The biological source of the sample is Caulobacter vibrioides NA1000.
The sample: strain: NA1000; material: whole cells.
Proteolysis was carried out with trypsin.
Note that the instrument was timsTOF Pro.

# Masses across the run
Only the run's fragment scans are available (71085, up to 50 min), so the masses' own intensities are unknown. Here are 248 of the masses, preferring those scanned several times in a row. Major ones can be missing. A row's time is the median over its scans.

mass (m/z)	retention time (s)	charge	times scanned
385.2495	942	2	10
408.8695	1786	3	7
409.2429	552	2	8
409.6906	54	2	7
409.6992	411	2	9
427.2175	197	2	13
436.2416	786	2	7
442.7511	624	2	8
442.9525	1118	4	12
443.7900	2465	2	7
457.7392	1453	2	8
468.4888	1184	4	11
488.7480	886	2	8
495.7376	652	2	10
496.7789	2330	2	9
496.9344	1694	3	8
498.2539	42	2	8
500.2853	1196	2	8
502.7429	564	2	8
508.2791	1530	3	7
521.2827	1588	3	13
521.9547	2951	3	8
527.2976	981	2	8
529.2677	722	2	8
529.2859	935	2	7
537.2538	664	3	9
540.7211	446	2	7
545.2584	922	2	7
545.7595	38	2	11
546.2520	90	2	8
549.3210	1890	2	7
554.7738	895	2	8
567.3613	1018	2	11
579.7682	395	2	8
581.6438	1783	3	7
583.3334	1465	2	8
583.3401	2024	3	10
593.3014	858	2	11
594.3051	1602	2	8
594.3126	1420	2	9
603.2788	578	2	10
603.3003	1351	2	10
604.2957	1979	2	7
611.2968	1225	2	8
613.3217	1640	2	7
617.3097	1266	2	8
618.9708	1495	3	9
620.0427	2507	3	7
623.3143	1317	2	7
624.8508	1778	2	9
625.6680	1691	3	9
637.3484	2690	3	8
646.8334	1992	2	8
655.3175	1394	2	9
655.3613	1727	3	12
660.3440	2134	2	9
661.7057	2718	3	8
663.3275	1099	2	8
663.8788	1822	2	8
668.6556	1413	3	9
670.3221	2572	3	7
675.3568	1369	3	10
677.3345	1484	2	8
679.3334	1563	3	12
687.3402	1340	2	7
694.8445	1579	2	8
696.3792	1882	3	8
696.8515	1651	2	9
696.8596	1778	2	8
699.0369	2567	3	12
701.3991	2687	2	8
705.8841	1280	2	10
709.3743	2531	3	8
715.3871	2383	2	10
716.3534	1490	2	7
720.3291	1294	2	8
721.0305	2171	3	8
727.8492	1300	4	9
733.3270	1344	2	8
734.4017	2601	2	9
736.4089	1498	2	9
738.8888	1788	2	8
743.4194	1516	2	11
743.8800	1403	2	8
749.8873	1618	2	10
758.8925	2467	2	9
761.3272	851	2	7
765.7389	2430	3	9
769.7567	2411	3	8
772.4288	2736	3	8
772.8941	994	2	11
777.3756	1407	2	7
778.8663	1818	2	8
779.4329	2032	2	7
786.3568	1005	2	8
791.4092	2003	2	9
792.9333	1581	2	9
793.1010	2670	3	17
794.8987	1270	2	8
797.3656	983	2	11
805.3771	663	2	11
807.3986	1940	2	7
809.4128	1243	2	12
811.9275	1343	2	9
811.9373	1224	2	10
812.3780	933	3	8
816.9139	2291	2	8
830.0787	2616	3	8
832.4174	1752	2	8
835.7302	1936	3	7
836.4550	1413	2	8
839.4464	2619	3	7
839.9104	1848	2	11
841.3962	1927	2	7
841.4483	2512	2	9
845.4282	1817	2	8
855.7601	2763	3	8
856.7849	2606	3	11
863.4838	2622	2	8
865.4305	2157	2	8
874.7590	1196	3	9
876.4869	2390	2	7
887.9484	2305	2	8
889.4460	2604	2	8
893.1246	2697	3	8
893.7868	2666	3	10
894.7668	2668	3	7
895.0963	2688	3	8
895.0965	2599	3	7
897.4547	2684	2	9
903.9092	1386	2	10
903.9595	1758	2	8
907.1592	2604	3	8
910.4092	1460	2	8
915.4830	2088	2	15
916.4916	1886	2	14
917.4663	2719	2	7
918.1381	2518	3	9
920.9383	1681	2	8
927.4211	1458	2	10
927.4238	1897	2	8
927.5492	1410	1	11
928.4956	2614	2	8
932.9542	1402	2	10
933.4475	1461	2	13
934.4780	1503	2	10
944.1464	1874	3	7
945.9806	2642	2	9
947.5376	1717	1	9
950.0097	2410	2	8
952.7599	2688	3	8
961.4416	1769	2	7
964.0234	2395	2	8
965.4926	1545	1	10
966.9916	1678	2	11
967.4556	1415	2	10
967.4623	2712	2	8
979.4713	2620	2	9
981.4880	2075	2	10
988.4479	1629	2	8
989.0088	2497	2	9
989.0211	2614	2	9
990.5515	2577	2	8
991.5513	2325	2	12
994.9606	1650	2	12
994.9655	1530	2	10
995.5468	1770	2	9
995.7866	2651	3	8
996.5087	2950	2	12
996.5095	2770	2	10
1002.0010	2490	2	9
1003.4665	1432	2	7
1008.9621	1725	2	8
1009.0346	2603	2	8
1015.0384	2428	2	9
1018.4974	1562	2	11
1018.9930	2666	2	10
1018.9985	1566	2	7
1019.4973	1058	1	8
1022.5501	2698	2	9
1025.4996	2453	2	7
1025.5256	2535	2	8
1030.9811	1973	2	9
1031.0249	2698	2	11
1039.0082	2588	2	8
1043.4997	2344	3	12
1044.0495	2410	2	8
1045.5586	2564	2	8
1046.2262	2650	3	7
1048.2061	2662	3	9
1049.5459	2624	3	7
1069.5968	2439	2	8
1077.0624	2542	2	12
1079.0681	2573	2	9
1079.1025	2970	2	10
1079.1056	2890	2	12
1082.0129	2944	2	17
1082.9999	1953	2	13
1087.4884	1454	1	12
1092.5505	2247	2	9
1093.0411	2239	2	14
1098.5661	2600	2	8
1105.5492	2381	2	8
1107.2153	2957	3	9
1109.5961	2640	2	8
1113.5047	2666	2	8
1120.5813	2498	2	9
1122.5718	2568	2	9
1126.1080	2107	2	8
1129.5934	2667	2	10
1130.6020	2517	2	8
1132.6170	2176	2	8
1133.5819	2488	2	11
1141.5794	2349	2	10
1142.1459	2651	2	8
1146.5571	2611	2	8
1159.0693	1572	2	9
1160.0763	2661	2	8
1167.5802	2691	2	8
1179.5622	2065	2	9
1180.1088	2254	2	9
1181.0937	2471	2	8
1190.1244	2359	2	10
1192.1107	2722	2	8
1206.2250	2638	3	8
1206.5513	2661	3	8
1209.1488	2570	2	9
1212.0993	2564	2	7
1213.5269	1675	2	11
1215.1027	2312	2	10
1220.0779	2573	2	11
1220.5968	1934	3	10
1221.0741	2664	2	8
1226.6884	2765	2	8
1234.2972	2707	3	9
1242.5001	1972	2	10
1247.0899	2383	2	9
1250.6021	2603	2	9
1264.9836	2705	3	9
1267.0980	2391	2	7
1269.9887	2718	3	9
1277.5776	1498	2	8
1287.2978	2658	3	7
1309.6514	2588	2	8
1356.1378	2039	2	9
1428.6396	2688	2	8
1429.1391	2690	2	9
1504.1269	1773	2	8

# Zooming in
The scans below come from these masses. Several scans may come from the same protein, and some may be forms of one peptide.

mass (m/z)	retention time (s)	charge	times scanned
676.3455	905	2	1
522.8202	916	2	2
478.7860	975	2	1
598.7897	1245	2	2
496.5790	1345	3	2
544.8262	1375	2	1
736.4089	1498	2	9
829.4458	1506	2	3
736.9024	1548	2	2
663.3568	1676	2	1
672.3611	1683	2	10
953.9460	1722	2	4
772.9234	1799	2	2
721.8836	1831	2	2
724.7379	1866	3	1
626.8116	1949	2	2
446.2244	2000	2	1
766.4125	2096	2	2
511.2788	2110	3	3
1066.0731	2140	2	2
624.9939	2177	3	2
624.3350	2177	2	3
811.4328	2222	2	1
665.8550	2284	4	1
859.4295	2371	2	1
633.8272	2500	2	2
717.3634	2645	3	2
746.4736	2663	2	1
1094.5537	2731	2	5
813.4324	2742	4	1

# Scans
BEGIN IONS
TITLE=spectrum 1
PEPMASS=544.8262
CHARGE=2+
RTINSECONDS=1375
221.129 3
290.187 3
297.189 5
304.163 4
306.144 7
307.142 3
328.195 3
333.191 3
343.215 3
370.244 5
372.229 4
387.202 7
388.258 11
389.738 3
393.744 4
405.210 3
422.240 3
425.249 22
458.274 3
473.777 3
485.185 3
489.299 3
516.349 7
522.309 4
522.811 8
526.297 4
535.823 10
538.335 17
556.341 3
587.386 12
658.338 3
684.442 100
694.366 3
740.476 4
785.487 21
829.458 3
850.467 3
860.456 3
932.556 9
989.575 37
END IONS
Sequences that fit:
  VGFTPAKQLK (confidence 99%)
Source protein: DNA-binding protein HU (CCNA_02416, A0A0H3CAE3)
Assigned peaks:
- 684.442: y6
- 989.575: y9
- 425.249: internal-PAKQ
- 785.487: y7
- 538.335: internal-PAKQL
- 587.386: y5
- 388.258: y3
- 535.823: p-18^2
- 932.556: y8
- 387.202: b4-18
- 306.144: internal-GFT
- 516.349: y4
- 370.244: y3-18
- 304.163: b3
- 328.195: internal-AKQ
- 458.274: y8-17^2
- 405.210: b4
- 829.458: b8

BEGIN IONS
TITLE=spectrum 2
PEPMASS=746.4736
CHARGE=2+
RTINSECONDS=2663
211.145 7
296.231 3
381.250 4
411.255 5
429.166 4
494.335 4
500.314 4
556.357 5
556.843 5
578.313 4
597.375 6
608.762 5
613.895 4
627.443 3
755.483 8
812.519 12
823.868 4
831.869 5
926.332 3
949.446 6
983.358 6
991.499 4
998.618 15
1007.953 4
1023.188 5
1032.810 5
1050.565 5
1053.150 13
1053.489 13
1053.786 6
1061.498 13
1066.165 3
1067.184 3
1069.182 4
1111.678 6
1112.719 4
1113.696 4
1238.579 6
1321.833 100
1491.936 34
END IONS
Sequences that fit:
  AVPLISVWRPLLK (confidence 90%)
Source protein: Glycosyltransferase hfsG (hfsG, A0A0H3C998)
Assigned peaks:
- 1321.833: y11
- 1491.936: p
- 998.618: y8
- 812.519: y6
- 211.145: internal-PL
- 556.357: y9^2
- 494.335: b5
- 381.250: b4

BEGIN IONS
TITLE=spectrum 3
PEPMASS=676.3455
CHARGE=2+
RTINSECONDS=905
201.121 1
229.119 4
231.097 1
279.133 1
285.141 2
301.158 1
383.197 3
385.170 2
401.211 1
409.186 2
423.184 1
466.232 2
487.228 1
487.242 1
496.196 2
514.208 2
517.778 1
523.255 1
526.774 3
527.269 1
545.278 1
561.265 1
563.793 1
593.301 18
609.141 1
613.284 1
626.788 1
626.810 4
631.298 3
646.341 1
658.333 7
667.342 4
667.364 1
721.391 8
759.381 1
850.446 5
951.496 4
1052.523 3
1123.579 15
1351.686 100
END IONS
Sequences that fit:
  VEATTEKPGTYR (confidence 99%)
Source protein: ABC transporter, periplasmic component (CCNA_02275, A0A0H3C9E9)
Assigned peaks:
- 1351.686: p
- 593.301: y5
- 1123.579: y10
- 721.391: y6
- 850.446: y7
- 626.810: y11^2
- 667.342: p-18^2
- 951.496: y8
- 229.119: b2
- 1052.523: y9
- 631.298: b6
- 526.774: y9^2
- 383.197: b4-18
- 201.121: a2
- 759.381: b7
- 401.211: b4
- 613.284: b6-18

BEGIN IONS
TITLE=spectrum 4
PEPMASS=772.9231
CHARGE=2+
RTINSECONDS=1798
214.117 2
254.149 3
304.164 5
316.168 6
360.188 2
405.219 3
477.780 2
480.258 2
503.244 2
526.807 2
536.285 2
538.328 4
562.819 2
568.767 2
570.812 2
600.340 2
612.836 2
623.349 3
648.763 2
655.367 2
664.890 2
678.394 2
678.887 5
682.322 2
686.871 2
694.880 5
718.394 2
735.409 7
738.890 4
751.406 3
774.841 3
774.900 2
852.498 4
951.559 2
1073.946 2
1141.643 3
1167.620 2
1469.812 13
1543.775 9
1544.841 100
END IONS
Sequences that fit:
  VGFTPAKQLKDAVNG (confidence 90%)
Source protein: DNA-binding protein HU (CCNA_02416, A0A0H3CAE3)
Assigned peaks:
- 1544.841: p
- 1469.812: b14
- 735.409: b14^2
- 304.164: b3
- 694.880: y13^2
- 405.219: b4
- 477.780: y9-18^2
- 570.812: y11^2
- 360.188: y4
- 526.807: b10-18^2
- 612.836: y12-17^2
- 678.394: b13^2

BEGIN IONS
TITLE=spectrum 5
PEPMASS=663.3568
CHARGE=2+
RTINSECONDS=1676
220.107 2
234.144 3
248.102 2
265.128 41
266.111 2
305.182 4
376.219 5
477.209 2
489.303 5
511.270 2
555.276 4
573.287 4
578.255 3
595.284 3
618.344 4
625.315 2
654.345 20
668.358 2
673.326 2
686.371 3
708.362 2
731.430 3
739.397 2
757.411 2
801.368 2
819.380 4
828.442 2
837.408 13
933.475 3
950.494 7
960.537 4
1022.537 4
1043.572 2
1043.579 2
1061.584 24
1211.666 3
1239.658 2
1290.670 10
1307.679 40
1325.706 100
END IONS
Sequences that fit: no confident match

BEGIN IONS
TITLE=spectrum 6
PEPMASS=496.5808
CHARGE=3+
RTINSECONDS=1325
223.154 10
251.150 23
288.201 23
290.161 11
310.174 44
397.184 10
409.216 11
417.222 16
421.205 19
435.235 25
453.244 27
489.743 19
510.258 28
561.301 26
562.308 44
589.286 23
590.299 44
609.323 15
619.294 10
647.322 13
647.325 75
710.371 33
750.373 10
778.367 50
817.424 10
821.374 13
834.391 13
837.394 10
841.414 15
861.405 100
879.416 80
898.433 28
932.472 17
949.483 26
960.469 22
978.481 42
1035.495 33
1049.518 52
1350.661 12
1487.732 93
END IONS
Sequences that fit:
  HLTTHGMTVAEYK (confidence 99%)
Source protein: ROS/MUCR transcriptional regulator MucR1 (mucR1, A0A0H3C569)
Assigned peaks:
- 861.405: b8-18
- 1487.732: p
- 879.416: b8
- 647.325: b6
- 1049.518: b10
- 778.367: b7
- 590.299: b5
- 562.308: a5
- 310.174: y2
- 978.481: b9
- 1035.495: y9
- 710.371: y6
- 510.258: y4
- 898.433: y8
- 453.244: b4
- 435.235: b4-18
- 251.150: b2
- 960.469: b9-18
- 421.205: y7^2
- 489.743: b9^2
- 609.323: y5
- 841.414: y7
- 1350.661: y12
- 619.294: y11^2
- 223.154: a2
- 397.184: internal-TTHG
- 750.373: a7

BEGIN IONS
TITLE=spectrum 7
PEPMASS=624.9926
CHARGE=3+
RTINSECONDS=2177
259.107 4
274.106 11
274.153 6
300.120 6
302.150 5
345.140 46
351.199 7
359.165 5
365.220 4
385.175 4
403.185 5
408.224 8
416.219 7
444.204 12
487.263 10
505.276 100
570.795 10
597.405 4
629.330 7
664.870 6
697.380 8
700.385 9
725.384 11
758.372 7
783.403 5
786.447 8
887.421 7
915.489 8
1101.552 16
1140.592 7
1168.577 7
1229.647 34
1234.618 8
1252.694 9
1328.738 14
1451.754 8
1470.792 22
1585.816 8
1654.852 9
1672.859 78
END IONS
Sequences that fit:
  SISDAAVKGEEVS(-18.01)IPGFGK (confidence 65%)
  SISDAAVKGEE(-18.01)VSIPGFGK (confidence 10%)
  SISDAAVKGE(-18.01)EVSIPGFGK (confidence 5%)
The fragments leave the site open.
Source protein: DNA-binding protein HU (CCNA_02416, A0A0H3CAE3)
Assigned peaks under the best match:
- 505.276: y5
- 1672.859: y17
- 345.140: internal-SDAA
- 1229.647: y12
- 1470.792: y15
- 1101.552: y11
- 1328.738: y13
- 1654.852: y17-18
- 700.385: y14^2
- 408.224: y4
- 1585.816: y16
- 786.447: y8
- 915.489: y9
- 1168.577: b12-18
- 351.199: y3
- 664.870: y13^2
- 403.185: b4
- 302.150: internal-PGF
- 385.175: b4-18

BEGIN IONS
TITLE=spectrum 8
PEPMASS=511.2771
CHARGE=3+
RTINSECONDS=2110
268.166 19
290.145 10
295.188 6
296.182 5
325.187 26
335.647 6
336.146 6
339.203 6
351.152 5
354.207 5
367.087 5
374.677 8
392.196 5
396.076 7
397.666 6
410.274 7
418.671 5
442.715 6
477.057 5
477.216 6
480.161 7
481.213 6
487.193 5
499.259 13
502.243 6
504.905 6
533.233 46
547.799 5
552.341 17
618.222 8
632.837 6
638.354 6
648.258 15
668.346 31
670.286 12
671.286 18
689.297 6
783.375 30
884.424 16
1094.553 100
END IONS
Sequences that fit:
  PVAGLPITLHGADDR (confidence 99%)
Source protein: ABC transporter, periplasmic component (CCNA_02275, A0A0H3C9E9)
Assigned peaks:
- 1094.553: y10
- 533.233: y5
- 668.346: y13^2
- 783.375: y7
- 325.187: b4
- 268.166: b3
- 884.424: y8
- 499.259: y9^2
- 670.286: y6
- 290.145: y2
- 339.203: internal-AGLP
- 632.837: y12^2
- 335.647: y6^2
- 442.715: y8^2
- 392.196: y7^2

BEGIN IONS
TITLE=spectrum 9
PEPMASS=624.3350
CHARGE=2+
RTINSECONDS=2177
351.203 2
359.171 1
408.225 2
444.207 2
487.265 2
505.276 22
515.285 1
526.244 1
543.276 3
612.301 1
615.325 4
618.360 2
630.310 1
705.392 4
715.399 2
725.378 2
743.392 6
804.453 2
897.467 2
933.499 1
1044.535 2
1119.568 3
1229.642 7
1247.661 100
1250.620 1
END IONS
Sequences that fit:
  KGEEVSIPGFGK (confidence 99%)
Source protein: DNA-binding protein HU (CCNA_02416, A0A0H3CAE3)
Assigned peaks:
- 1247.661: p
- 505.276: y5
- 743.392: b7
- 705.392: y7
- 615.325: p-18^2
- 543.276: b5
- 1119.568: y11
- 725.378: b7-18
- 408.225: y4
- 618.360: y6
- 804.453: y8
- 444.207: b4
- 351.203: y3
- 1044.535: b10
- 897.467: b9
- 715.399: a7
- 515.285: a5
- 630.310: b6
- 359.171: internal-PGFG
- 612.301: b6-18
- 933.499: y9
- 526.244: b5-17

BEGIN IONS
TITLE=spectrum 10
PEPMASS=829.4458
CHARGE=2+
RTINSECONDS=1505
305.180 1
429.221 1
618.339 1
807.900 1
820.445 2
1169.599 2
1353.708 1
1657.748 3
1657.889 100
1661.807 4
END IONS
Sequences that fit:
  TGRNPATGATIEIAASK (confidence 90%)
Source protein: DNA-binding protein HU (CCNA_02416, A0A0H3CAE3)
Assigned peaks:
- 1657.889: p
- 1169.599: b12
- 820.445: p-18^2
- 305.180: y3
- 618.339: y6
- 1353.708: b14
- 429.221: b4

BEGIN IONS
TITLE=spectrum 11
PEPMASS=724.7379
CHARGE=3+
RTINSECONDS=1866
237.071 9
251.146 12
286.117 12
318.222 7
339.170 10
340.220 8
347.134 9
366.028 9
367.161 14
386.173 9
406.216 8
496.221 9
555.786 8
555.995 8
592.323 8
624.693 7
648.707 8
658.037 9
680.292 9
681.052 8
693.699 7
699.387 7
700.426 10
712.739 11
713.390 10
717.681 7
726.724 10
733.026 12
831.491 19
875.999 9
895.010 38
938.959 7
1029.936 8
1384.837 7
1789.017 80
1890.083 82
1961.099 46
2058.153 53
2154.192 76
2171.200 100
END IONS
Sequences that fit:
  NPATGATIEIAASKKVGFTPAK (confidence 60%)
Source protein: DNA-binding protein HU (CCNA_02416, A0A0H3CAE3), if the peptide is right
Assigned peaks:
- 1789.017: y18
- 2058.153: y21
- 1961.099: y20
- 895.010: y18^2
- 367.161: b4-17

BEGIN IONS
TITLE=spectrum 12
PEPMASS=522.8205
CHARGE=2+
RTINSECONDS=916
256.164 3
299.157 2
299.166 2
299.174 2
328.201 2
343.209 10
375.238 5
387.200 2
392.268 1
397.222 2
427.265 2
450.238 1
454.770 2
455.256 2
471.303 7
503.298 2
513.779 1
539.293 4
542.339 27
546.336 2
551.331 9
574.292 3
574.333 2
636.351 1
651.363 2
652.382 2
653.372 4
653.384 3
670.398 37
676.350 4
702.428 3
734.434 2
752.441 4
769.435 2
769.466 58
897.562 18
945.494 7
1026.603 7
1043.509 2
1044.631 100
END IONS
Sequences that fit:
  FKVQAKPAR (confidence 99%)
Source protein: DNA-binding protein HU (CCNA_02416, A0A0H3CAE3)
Assigned peaks:
- 1044.631: p
- 769.466: y7
- 670.398: y6
- 542.339: y5
- 897.562: y8
- 343.209: y3
- 471.303: y4
- 375.238: b3
- 653.372: y6-17
- 752.441: y7-17
- 702.428: b6
- 503.298: b4
- 427.265: internal-KVQA
- 574.333: b5
- 546.336: a5

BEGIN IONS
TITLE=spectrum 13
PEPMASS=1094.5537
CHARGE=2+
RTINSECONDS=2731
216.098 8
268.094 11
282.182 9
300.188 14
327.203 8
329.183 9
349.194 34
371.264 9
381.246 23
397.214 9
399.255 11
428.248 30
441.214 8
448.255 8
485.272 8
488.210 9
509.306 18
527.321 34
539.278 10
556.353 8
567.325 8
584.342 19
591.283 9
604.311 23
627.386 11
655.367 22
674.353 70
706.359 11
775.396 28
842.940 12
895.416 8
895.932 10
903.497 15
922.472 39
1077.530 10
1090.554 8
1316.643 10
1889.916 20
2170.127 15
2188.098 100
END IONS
Sequences that fit:
  VVTVQGAFTESFFTPEVAMK (confidence 99%)
Source protein: ABC transporter, periplasmic component (CCNA_02275, A0A0H3C9E9)
Assigned peaks:
- 2188.098: p
- 674.353: y6
- 922.472: y8
- 349.194: y3
- 527.321: b5
- 428.248: internal-VTVQ
- 775.396: y7
- 381.246: b4-18
- 655.367: b7
- 584.342: b6
- 509.306: b5-18
- 903.497: b9
- 300.188: b3
- 399.255: b4
- 371.264: a4
- 282.182: b3-18
- 329.183: internal-TVQ
- 895.416: y16^2
- 448.255: y4

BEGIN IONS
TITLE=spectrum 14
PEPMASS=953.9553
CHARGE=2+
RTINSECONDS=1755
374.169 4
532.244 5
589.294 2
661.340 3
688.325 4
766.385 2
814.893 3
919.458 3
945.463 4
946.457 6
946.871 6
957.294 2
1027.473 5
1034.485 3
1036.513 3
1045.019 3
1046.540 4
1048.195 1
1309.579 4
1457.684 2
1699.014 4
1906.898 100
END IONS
Sequences that fit: unidentified

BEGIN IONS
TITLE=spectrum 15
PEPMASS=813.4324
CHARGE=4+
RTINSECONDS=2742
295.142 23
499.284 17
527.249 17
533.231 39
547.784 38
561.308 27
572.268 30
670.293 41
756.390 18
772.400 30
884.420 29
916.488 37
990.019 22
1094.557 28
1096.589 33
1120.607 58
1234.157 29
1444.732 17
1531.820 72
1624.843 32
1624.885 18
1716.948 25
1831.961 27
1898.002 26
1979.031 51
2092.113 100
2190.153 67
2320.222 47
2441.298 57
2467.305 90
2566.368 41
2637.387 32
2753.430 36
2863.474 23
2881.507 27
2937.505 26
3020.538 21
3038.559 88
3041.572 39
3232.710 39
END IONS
Against scan 8, the neutral mass is about 1718.89 Da heavier. Shared peaks include that scan's y5, y6, y8 and y10.
Sequences that fit:
  IVTGQDAVFEVLFDGKPVAGLPITLHGADDR (confidence 99%)
Source protein: ABC transporter, periplasmic component (CCNA_02275, A0A0H3C9E9)
Assigned peaks:
- 2092.113: y20
- 2467.305: y23
- 3038.559: y29
- 1531.820: y15
- 1979.031: y19
- 2320.222: y22
- 2566.368: y24
- 670.293: y6
- 533.231: y5
- 547.784: y10^2
- 916.488: y18^2
- 2637.387: y25
- 884.420: y8
- 1234.157: y23^2
- 1094.557: y10
- 1831.961: y18
- 1898.002: b18-18
- 2937.505: y28
- 1716.948: y17
- 2863.474: y27-17
- 990.019: y19^2
- 3020.538: y29-18
- 499.284: b5

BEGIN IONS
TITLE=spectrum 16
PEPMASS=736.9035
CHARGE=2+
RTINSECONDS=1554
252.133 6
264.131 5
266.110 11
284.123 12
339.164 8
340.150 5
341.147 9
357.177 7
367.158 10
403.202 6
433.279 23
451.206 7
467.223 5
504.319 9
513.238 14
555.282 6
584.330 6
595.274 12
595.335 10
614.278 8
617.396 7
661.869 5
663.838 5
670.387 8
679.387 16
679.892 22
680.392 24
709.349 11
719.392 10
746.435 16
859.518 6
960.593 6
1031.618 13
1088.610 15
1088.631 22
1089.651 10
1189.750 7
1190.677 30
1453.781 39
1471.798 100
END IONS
Sequences that fit:
  N(+0.98)PATGATIEIAASKK (confidence 99%)
Source protein: DNA-binding protein HU (CCNA_02416, A0A0H3CAE3)
Assigned peaks:
- 680.392: y14^2 M+2
- 433.279: y4
- 1088.631: y11
- 679.892: y14^2 M+1
- 746.435: y7
- 679.387: y14^2
- 513.238: b6
- 1031.618: y10
- 284.123: b3
- 266.110: b3-18
- 709.349: b8-18
- 367.158: b4-18
- 595.335: y12^2
- 504.319: y5
- 614.278: b7
- 670.387: y14-18^2
- 617.396: y6
- 859.518: y8
- 663.838: b14^2

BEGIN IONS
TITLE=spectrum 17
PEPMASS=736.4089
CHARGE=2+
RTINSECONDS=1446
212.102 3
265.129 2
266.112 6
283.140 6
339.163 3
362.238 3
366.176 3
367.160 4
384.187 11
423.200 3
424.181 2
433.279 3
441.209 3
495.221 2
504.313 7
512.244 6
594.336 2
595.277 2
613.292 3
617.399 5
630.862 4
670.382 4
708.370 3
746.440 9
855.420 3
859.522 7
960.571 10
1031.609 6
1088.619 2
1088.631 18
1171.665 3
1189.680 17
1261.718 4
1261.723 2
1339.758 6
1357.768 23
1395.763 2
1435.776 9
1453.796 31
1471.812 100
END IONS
Relative to scan 16, the neutral mass is about 0.99 Da lighter. The peaks in common include scan 16's y4, y5, y6, y7, y8, y10 and y11. Moved by the same mass: scan 16's b3 to 283.140, b6 to 512.244, b7 to 613.292.
Sequences that fit:
  NPATGATIEIAASKK (confidence 99%)
Source protein: DNA-binding protein HU (CCNA_02416, A0A0H3CAE3)
Assigned peaks:
- 1471.812: p
- 1357.768: y14
- 1088.631: y11
- 1189.680: y12
- 384.187: b4
- 960.571: y9
- 746.440: y7
- 504.313: y5
- 859.522: y8
- 283.140: b3
- 1031.609: y10
- 1339.758: y14-18
- 266.112: b3-17
- 512.244: b6
- 617.399: y6
- 367.160: b4-17
- 670.382: y14-18^2
- 630.862: y13^2
- 362.238: y3
- 433.279: y4
- 366.176: b4-18
- 212.102: b2
- 708.370: b8-18
- 1171.665: y12-18
- 441.209: b5
- 613.292: b7
- 423.200: b5-18
- 855.420: b9
- 595.277: b7-18
- 424.181: b5-17
- 265.129: b3-18
- 495.221: b6-17

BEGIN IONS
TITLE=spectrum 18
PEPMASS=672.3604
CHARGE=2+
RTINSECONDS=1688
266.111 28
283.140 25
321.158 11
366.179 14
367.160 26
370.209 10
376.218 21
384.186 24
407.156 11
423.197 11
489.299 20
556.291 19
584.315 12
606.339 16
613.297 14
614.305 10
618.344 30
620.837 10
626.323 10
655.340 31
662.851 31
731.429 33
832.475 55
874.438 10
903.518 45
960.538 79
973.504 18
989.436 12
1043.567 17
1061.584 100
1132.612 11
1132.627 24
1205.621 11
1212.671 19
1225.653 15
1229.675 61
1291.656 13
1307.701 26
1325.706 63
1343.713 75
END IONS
Compared with scan 17, the neutral mass is about 128.10 Da lighter. The peaks in common include that scan's b3, b4 and b7. Moved by the same mass: that scan's y5 to 376.218 (y4 here), y6 to 489.299 (y5 here), y7 to 618.344 (y6 here), y8 to 731.429 (y7 here), y9 to 832.475 (y8 here).
Sequences that fit:
  NPATGATIEIAASK (confidence 99%)
Source protein: DNA-binding protein HU (CCNA_02416, A0A0H3CAE3)
Assigned peaks:
- 1061.584: y11
- 960.538: y10
- 1343.713: p
- 1229.675: y13
- 832.475: y8
- 903.518: y9
- 731.429: y7
- 618.344: y6
- 266.111: b3-17
- 367.160: b4-17
- 283.140: b3
- 384.186: b4
- 1132.627: y12
- 376.218: y4
- 489.299: y5
- 1043.567: y11-18
- 606.339: y13-18^2
- 366.179: b4-18
- 613.297: b7
- 423.197: b5-18
- 614.305: b7 M+1

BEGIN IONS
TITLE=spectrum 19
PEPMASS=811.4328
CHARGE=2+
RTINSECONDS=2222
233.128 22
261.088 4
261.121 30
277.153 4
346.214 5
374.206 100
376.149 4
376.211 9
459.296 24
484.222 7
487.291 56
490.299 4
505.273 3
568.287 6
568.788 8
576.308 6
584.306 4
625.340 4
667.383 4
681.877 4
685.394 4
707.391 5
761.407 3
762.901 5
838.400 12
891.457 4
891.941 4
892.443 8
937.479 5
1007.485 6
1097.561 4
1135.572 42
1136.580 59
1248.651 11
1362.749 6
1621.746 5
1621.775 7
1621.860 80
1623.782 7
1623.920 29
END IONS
Sequences that fit:
  PYLLPTVFDASDRK (confidence 99%)
Source protein: ABC transporter, periplasmic component (CCNA_02275, A0A0H3C9E9)
Assigned peaks:
- 374.206: b3
- 1621.860: p
- 1136.580: y10 M+1
- 487.291: b4
- 1135.572: y10
- 261.121: b2
- 459.296: a4
- 233.128: a2
- 838.400: y7
- 1248.651: y11
- 568.788: y10^2 M+1
- 576.308: y5
- 568.287: y10^2
- 762.901: y13^2
- 346.214: a3
- 937.479: y8
- 667.383: b6-18
- 277.153: internal-YL
- 685.394: b6
- 505.273: y4

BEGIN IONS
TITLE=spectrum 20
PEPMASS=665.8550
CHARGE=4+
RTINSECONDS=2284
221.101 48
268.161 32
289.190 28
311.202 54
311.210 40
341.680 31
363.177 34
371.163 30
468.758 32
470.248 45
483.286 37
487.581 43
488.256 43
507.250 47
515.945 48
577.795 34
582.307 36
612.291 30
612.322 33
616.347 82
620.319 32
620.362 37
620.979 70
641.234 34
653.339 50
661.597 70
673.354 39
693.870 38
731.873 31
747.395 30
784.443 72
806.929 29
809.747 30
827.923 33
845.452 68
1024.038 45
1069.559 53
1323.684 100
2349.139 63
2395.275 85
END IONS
Sequences that fit:
  QHPILHIDNTATHLGLDPAPVMAAK (confidence 90%)
Source protein: Glycosyltransferase hfsG (hfsG, A0A0H3C998)
Assigned peaks:
- 1323.684: b12-18
- 2395.275: y23
- 616.347: y6
- 784.443: y8
- 661.597: p-17^4
- 1069.559: y11
- 363.177: b3
- 612.322: b11-17^2
- 468.758: b8-18^2
- 289.190: y3

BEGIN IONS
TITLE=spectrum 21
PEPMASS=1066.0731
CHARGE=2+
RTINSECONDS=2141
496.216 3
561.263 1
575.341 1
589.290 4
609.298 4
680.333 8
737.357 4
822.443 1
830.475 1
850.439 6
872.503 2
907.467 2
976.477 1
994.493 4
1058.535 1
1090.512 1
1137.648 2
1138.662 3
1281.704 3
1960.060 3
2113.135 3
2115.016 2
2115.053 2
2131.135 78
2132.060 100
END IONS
Sequences that fit:
  ATHDALAGIGSPPAPTVEVVTK (confidence 90%)
Source protein: ROS/MUCR transcriptional regulator MucR1 (mucR1, A0A0H3C569)
Assigned peaks:
- 2131.135: p
- 680.333: b7
- 850.439: b9
- 609.298: b6
- 737.357: b8
- 994.493: b11
- 1138.662: y11 M+1
- 1281.704: y13
- 496.216: b5
- 1137.648: y11
- 872.503: y8
- 907.467: b10
- 822.443: a9
- 575.341: y5
- 976.477: b11-18

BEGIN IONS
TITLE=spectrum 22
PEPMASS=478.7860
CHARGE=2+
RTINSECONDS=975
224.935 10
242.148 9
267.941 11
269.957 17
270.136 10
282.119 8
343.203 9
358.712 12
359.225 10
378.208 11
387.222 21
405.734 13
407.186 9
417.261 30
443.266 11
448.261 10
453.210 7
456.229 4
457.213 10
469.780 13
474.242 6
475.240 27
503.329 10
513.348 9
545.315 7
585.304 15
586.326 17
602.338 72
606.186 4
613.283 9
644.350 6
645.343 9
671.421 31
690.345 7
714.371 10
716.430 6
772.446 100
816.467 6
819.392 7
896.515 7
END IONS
Sequences that fit:
  ALGLGQGGRK (confidence 99%)
Source protein: ROS/MUCR transcriptional regulator MucR1 (mucR1, A0A0H3C569)
Assigned peaks:
- 772.446: y8
- 602.338: y6
- 417.261: y4
- 585.304: y6-17
- 405.734: b9^2
- 469.780: p-18^2
- 378.208: y8-17^2
- 443.266: y9^2
- 242.148: b3
- 343.203: y3-17
- 545.315: y5

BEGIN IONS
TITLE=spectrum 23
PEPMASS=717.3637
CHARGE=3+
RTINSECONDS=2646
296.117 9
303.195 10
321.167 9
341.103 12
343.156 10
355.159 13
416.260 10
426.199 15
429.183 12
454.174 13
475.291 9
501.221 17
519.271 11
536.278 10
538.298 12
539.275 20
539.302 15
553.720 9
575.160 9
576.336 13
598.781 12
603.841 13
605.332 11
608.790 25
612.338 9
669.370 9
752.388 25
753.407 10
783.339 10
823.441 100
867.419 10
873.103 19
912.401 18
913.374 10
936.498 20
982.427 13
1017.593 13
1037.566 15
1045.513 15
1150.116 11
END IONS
Sequences that fit:
  APADAIDMQSLTLADVYVTR (confidence 90%)
Source protein: ABC transporter, periplasmic component (CCNA_02275, A0A0H3C9E9)
Assigned peaks:
- 823.441: y7
- 752.388: y6
- 936.498: y8
- 539.275: b6
- 1037.566: y9
- 426.199: b5
- 355.159: b4
- 982.427: b10-18
- 538.298: y4

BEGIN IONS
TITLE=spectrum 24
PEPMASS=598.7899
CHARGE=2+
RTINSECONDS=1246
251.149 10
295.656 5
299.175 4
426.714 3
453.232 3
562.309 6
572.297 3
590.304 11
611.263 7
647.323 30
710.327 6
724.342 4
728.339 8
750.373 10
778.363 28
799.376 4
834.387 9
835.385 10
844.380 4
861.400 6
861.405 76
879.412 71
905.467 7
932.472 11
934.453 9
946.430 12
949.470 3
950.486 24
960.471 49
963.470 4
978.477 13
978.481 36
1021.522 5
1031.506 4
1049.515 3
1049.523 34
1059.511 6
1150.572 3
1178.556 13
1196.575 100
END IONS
Compared with scan 6, this peptide measures about 291.16 Da lighter. The peaks in common include that scan's b2, b5, b6, b7, b8, b9 and b10. Shifted by that mass: that scan's y12 to 1059.511 (y10 here).
Sequences that fit:
  HLTTHGMTVAE (confidence 99%)
Source protein: ROS/MUCR transcriptional regulator MucR1 (mucR1, A0A0H3C569)
Assigned peaks:
- 1196.575: p
- 861.405: b8-18
- 879.412: b8
- 960.471: b9-18
- 978.481: b9
- 1049.523: b10
- 647.323: b6
- 778.363: b7
- 950.486: a9
- 946.430: y9
- 590.304: b5
- 251.149: b2
- 750.373: a7
- 562.309: a5
- 1059.511: y10
- 1021.522: a10
- 295.656: b5^2
- 1031.506: b10-18
- 572.297: b5-18

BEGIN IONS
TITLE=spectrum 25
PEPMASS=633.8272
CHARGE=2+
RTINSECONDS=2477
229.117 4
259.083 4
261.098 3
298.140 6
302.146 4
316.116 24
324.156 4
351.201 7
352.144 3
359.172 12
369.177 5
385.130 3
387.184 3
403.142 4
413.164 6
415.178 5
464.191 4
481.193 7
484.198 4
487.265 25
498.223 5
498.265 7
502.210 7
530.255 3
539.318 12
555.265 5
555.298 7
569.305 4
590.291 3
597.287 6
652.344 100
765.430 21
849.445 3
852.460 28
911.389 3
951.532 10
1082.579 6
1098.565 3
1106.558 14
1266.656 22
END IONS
Sequences that fit:
  GEEVSIPGFGKF (confidence 90%)
Source protein: DNA-binding protein HU (CCNA_02416, A0A0H3CAE3)
Assigned peaks:
- 652.344: y6
- 852.460: y8
- 487.265: internal-PGFGK
- 316.116: b3
- 765.430: y7
- 359.172: internal-PGFG
- 951.532: y9
- 351.201: y3
- 498.265: y4
- 555.298: y5
- 502.210: b5
- 597.287: b6-18
- 415.178: b4
- 229.117: internal-EV
- 484.198: b5-18
- 387.184: a4

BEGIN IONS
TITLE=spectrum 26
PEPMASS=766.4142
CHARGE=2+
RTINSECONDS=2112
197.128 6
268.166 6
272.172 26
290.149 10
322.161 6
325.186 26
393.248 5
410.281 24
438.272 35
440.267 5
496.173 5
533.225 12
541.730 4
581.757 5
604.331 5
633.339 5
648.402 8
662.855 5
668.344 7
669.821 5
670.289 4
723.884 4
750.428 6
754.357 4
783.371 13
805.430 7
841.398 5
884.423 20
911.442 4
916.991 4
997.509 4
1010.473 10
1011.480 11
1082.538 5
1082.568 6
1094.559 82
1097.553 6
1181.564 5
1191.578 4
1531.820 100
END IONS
The same neutral mass as scan 8, in a different charge state and at about the same time. Shared peaks include scan 8's b4, y2, y5, y6, y7, y8, y10 and y13^2.
Sequences that fit:
  PVAGLPITLHGADDR (confidence 99%)
Source protein: ABC transporter, periplasmic component (CCNA_02275, A0A0H3C9E9)
Assigned peaks:
- 1531.820: p
- 1094.559: y10
- 438.272: b5
- 325.186: b4
- 884.423: y8
- 783.371: y7
- 533.225: y5
- 290.149: y2
- 648.402: b7
- 668.344: y13^2
- 268.166: b3
- 197.128: b2
- 604.331: y11^2
- 997.509: y9
- 670.289: y6

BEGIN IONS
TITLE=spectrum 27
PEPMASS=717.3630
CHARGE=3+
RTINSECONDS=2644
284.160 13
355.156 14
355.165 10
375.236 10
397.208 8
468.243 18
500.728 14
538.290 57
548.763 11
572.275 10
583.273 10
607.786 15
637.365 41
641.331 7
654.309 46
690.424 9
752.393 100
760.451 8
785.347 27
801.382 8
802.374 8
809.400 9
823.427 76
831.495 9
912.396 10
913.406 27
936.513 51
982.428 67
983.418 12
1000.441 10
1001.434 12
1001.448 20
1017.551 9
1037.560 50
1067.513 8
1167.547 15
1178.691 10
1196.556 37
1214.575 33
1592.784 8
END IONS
The same precursor as scan 23 and at about the same time. Shared peaks include scan 23's b4, y6, y7, y8 and y9.
Sequences that fit:
  APADAIDMQSLTLADVYVTR (confidence 98%)
Source protein: ABC transporter, periplasmic component (CCNA_02275, A0A0H3C9E9)
Assigned peaks:
- 752.393: y6
- 823.427: y7
- 982.428: b10-18
- 936.513: y8
- 1037.560: y9
- 654.309: b7
- 637.365: y5
- 1196.556: b12-18
- 1214.575: b12
- 785.347: b8
- 913.406: b9
- 468.243: internal-PADAI
- 983.418: b10-17
- 355.165: b4
- 1000.441: b10
- 583.273: internal-PADAID
- 375.236: y3

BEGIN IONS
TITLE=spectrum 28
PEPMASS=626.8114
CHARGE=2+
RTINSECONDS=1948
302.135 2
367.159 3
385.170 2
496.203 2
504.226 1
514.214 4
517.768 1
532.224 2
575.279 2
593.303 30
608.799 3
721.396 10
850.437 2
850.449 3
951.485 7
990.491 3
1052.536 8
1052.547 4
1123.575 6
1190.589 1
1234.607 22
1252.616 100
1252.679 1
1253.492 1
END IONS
Compared with scan 3, this peptide measures about 99.07 Da lighter. Recurring here: scan 3's y5, y6, y7, y8, y9 and y10. Shifted by that mass: that scan's b4 to 302.135 (b3 here), b6 to 532.224 (b5 here).
Sequences that fit:
  EATTEKPGTYR (confidence 99%)
Source protein: ABC transporter, periplasmic component (CCNA_02275, A0A0H3C9E9)
Assigned peaks:
- 1252.616: p
- 593.303: y5
- 721.396: y6
- 1052.536: y9
- 951.485: y8
- 1123.575: y10
- 514.214: b5-18
- 302.135: b3
- 850.437: y7
- 532.224: b5
- 385.170: b4-18
- 504.226: a5
- 517.768: y9-18^2

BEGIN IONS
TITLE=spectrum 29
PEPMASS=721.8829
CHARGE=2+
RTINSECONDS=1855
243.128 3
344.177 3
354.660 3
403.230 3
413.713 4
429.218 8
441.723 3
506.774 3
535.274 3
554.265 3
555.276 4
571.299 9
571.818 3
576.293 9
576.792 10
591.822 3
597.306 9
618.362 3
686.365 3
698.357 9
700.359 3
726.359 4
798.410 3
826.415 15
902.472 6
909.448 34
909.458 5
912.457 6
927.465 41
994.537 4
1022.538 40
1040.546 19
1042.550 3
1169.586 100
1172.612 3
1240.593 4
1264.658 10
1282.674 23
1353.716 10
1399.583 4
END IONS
Relative to scan 10, this peptide measures about 215.13 Da lighter. Recurring here: that scan's b4, b12 and b14.
Sequences that fit:
  TGRNPATGATIEIAA (confidence 99%)
Source protein: DNA-binding protein HU (CCNA_02416, A0A0H3CAE3)
Assigned peaks:
- 1169.586: b12
- 927.465: b10
- 1022.538: b11-18
- 1282.674: b13
- 1040.546: b11
- 826.415: b9
- 576.792: b12-17^2
- 1353.716: b14
- 1264.658: b13-18
- 576.293: b12-18^2
- 698.357: b7
- 597.306: b6
- 429.218: b4
- 909.458: b10-18
- 413.713: b9^2

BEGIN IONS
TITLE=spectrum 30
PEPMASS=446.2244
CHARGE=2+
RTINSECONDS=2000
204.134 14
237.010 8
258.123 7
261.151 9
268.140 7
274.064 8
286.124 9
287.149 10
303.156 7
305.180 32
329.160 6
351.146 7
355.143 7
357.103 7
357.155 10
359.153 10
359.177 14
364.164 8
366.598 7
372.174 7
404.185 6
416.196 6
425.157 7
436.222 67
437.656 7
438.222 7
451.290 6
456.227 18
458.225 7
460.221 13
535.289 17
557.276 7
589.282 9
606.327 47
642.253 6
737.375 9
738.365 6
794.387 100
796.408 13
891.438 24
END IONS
Sequences that fit: unknown

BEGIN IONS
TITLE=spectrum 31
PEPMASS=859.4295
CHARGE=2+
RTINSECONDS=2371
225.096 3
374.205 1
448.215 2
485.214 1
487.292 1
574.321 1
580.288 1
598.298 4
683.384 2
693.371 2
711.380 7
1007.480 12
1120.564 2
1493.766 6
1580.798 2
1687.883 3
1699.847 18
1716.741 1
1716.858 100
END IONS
Sequences that fit:
  HSPYLLPTVFDASDR (confidence 90%)
Source protein: ABC transporter, periplasmic component (CCNA_02275, A0A0H3C9E9)
Assigned peaks:
- 1007.480: y9
- 711.380: b6
- 1493.766: y13
- 598.298: b5
- 225.096: b2
- 448.215: y4
- 1120.564: y10
- 693.371: b6-18
- 1580.798: y14
- 683.384: a6
- 485.214: b4
- 580.288: b5-18
- 487.292: internal-PYLL
- 374.205: internal-PYL

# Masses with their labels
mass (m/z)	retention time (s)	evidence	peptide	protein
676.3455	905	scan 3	VEATTEKPGTYR	ABC transporter, periplasmic component (A0A0H3C9E9)
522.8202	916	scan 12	FKVQAKPAR	DNA-binding protein HU (A0A0H3CAE3)
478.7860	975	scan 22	ALGLGQGGRK	mucR1
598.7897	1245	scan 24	HLTTHGMTVAE	mucR1
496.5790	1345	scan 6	HLTTHGMTVAEYK	mucR1
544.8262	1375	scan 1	VGFTPAKQLK	DNA-binding protein HU (A0A0H3CAE3)
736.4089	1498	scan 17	NPATGATIEIAASKK	DNA-binding protein HU (A0A0H3CAE3)
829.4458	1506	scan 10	TGRNPATGATIEIAASK	DNA-binding protein HU (A0A0H3CAE3)
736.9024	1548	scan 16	N(+0.98)PATGATIEIAASKK	DNA-binding protein HU (A0A0H3CAE3)
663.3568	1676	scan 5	unknown	-
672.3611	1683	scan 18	NPATGATIEIAASK	DNA-binding protein HU (A0A0H3CAE3)
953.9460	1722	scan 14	unknown	-
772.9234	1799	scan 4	VGFTPAKQLKDAVNG	DNA-binding protein HU (A0A0H3CAE3)
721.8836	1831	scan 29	TGRNPATGATIEIAA	DNA-binding protein HU (A0A0H3CAE3)
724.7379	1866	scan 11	NPATGATIEIAASKKVGFTPAK (uncertain)	DNA-binding protein HU (A0A0H3CAE3), if the peptide is right
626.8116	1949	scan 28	EATTEKPGTYR	ABC transporter, periplasmic component (A0A0H3C9E9)
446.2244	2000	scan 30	unknown	-
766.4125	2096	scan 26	PVAGLPITLHGADDR	ABC transporter, periplasmic component (A0A0H3C9E9)
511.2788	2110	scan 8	PVAGLPITLHGADDR	ABC transporter, periplasmic component (A0A0H3C9E9)
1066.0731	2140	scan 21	ATHDALAGIGSPPAPTVEVVTK	mucR1
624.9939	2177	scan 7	SISDAAVKGEEVS(-18.01)IPGFGK (site uncertain)	DNA-binding protein HU (A0A0H3CAE3)
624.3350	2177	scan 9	KGEEVSIPGFGK	DNA-binding protein HU (A0A0H3CAE3)
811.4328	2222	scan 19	PYLLPTVFDASDRK	ABC transporter, periplasmic component (A0A0H3C9E9)
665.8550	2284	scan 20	QHPILHIDNTATHLGLDPAPVMAAK	hfsG
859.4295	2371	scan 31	HSPYLLPTVFDASDR	ABC transporter, periplasmic component (A0A0H3C9E9)
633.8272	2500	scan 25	GEEVSIPGFGKF	DNA-binding protein HU (A0A0H3CAE3)
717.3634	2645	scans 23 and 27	APADAIDMQSLTLADVYVTR	ABC transporter, periplasmic component (A0A0H3C9E9)
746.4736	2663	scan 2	AVPLISVWRPLLK	hfsG
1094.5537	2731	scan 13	VVTVQGAFTESFFTPEVAMK	ABC transporter, periplasmic component (A0A0H3C9E9)
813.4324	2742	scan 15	IVTGQDAVFEVLFDGKPVAGLPITLHGADDR	ABC transporter, periplasmic component (A0A0H3C9E9)

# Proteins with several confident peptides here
- Scans 1, 4, 7, 9, 10, 12, 16, 17, 18, 25 and 29: 10 peptides of DNA-binding protein HU (CCNA_02416, A0A0H3CAE3). These scans cover residues 32-92 of its 92 residues. Scan 11 may belong here too.
- Scans 2 and 20: 2 peptides of Glycosyltransferase hfsG (hfsG, A0A0H3C998). These scans cover residues 211-235 and 268-280 of its 309 residues.
- Scans 3, 8, 13, 15, 19, 23, 26, 27, 28 and 31: 8 peptides of ABC transporter, periplasmic component (CCNA_02275, A0A0H3C9E9). These scans cover residues 26-61, 88-99, 127-146 and 172-202 of its 261 residues.
- Scans 6, 21, 22 and 24: 4 peptides of ROS/MUCR transcriptional regulator MucR1 (mucR1, A0A0H3C569). These scans cover residues 35-56, 86-98 and 124-133 of its 142 residues.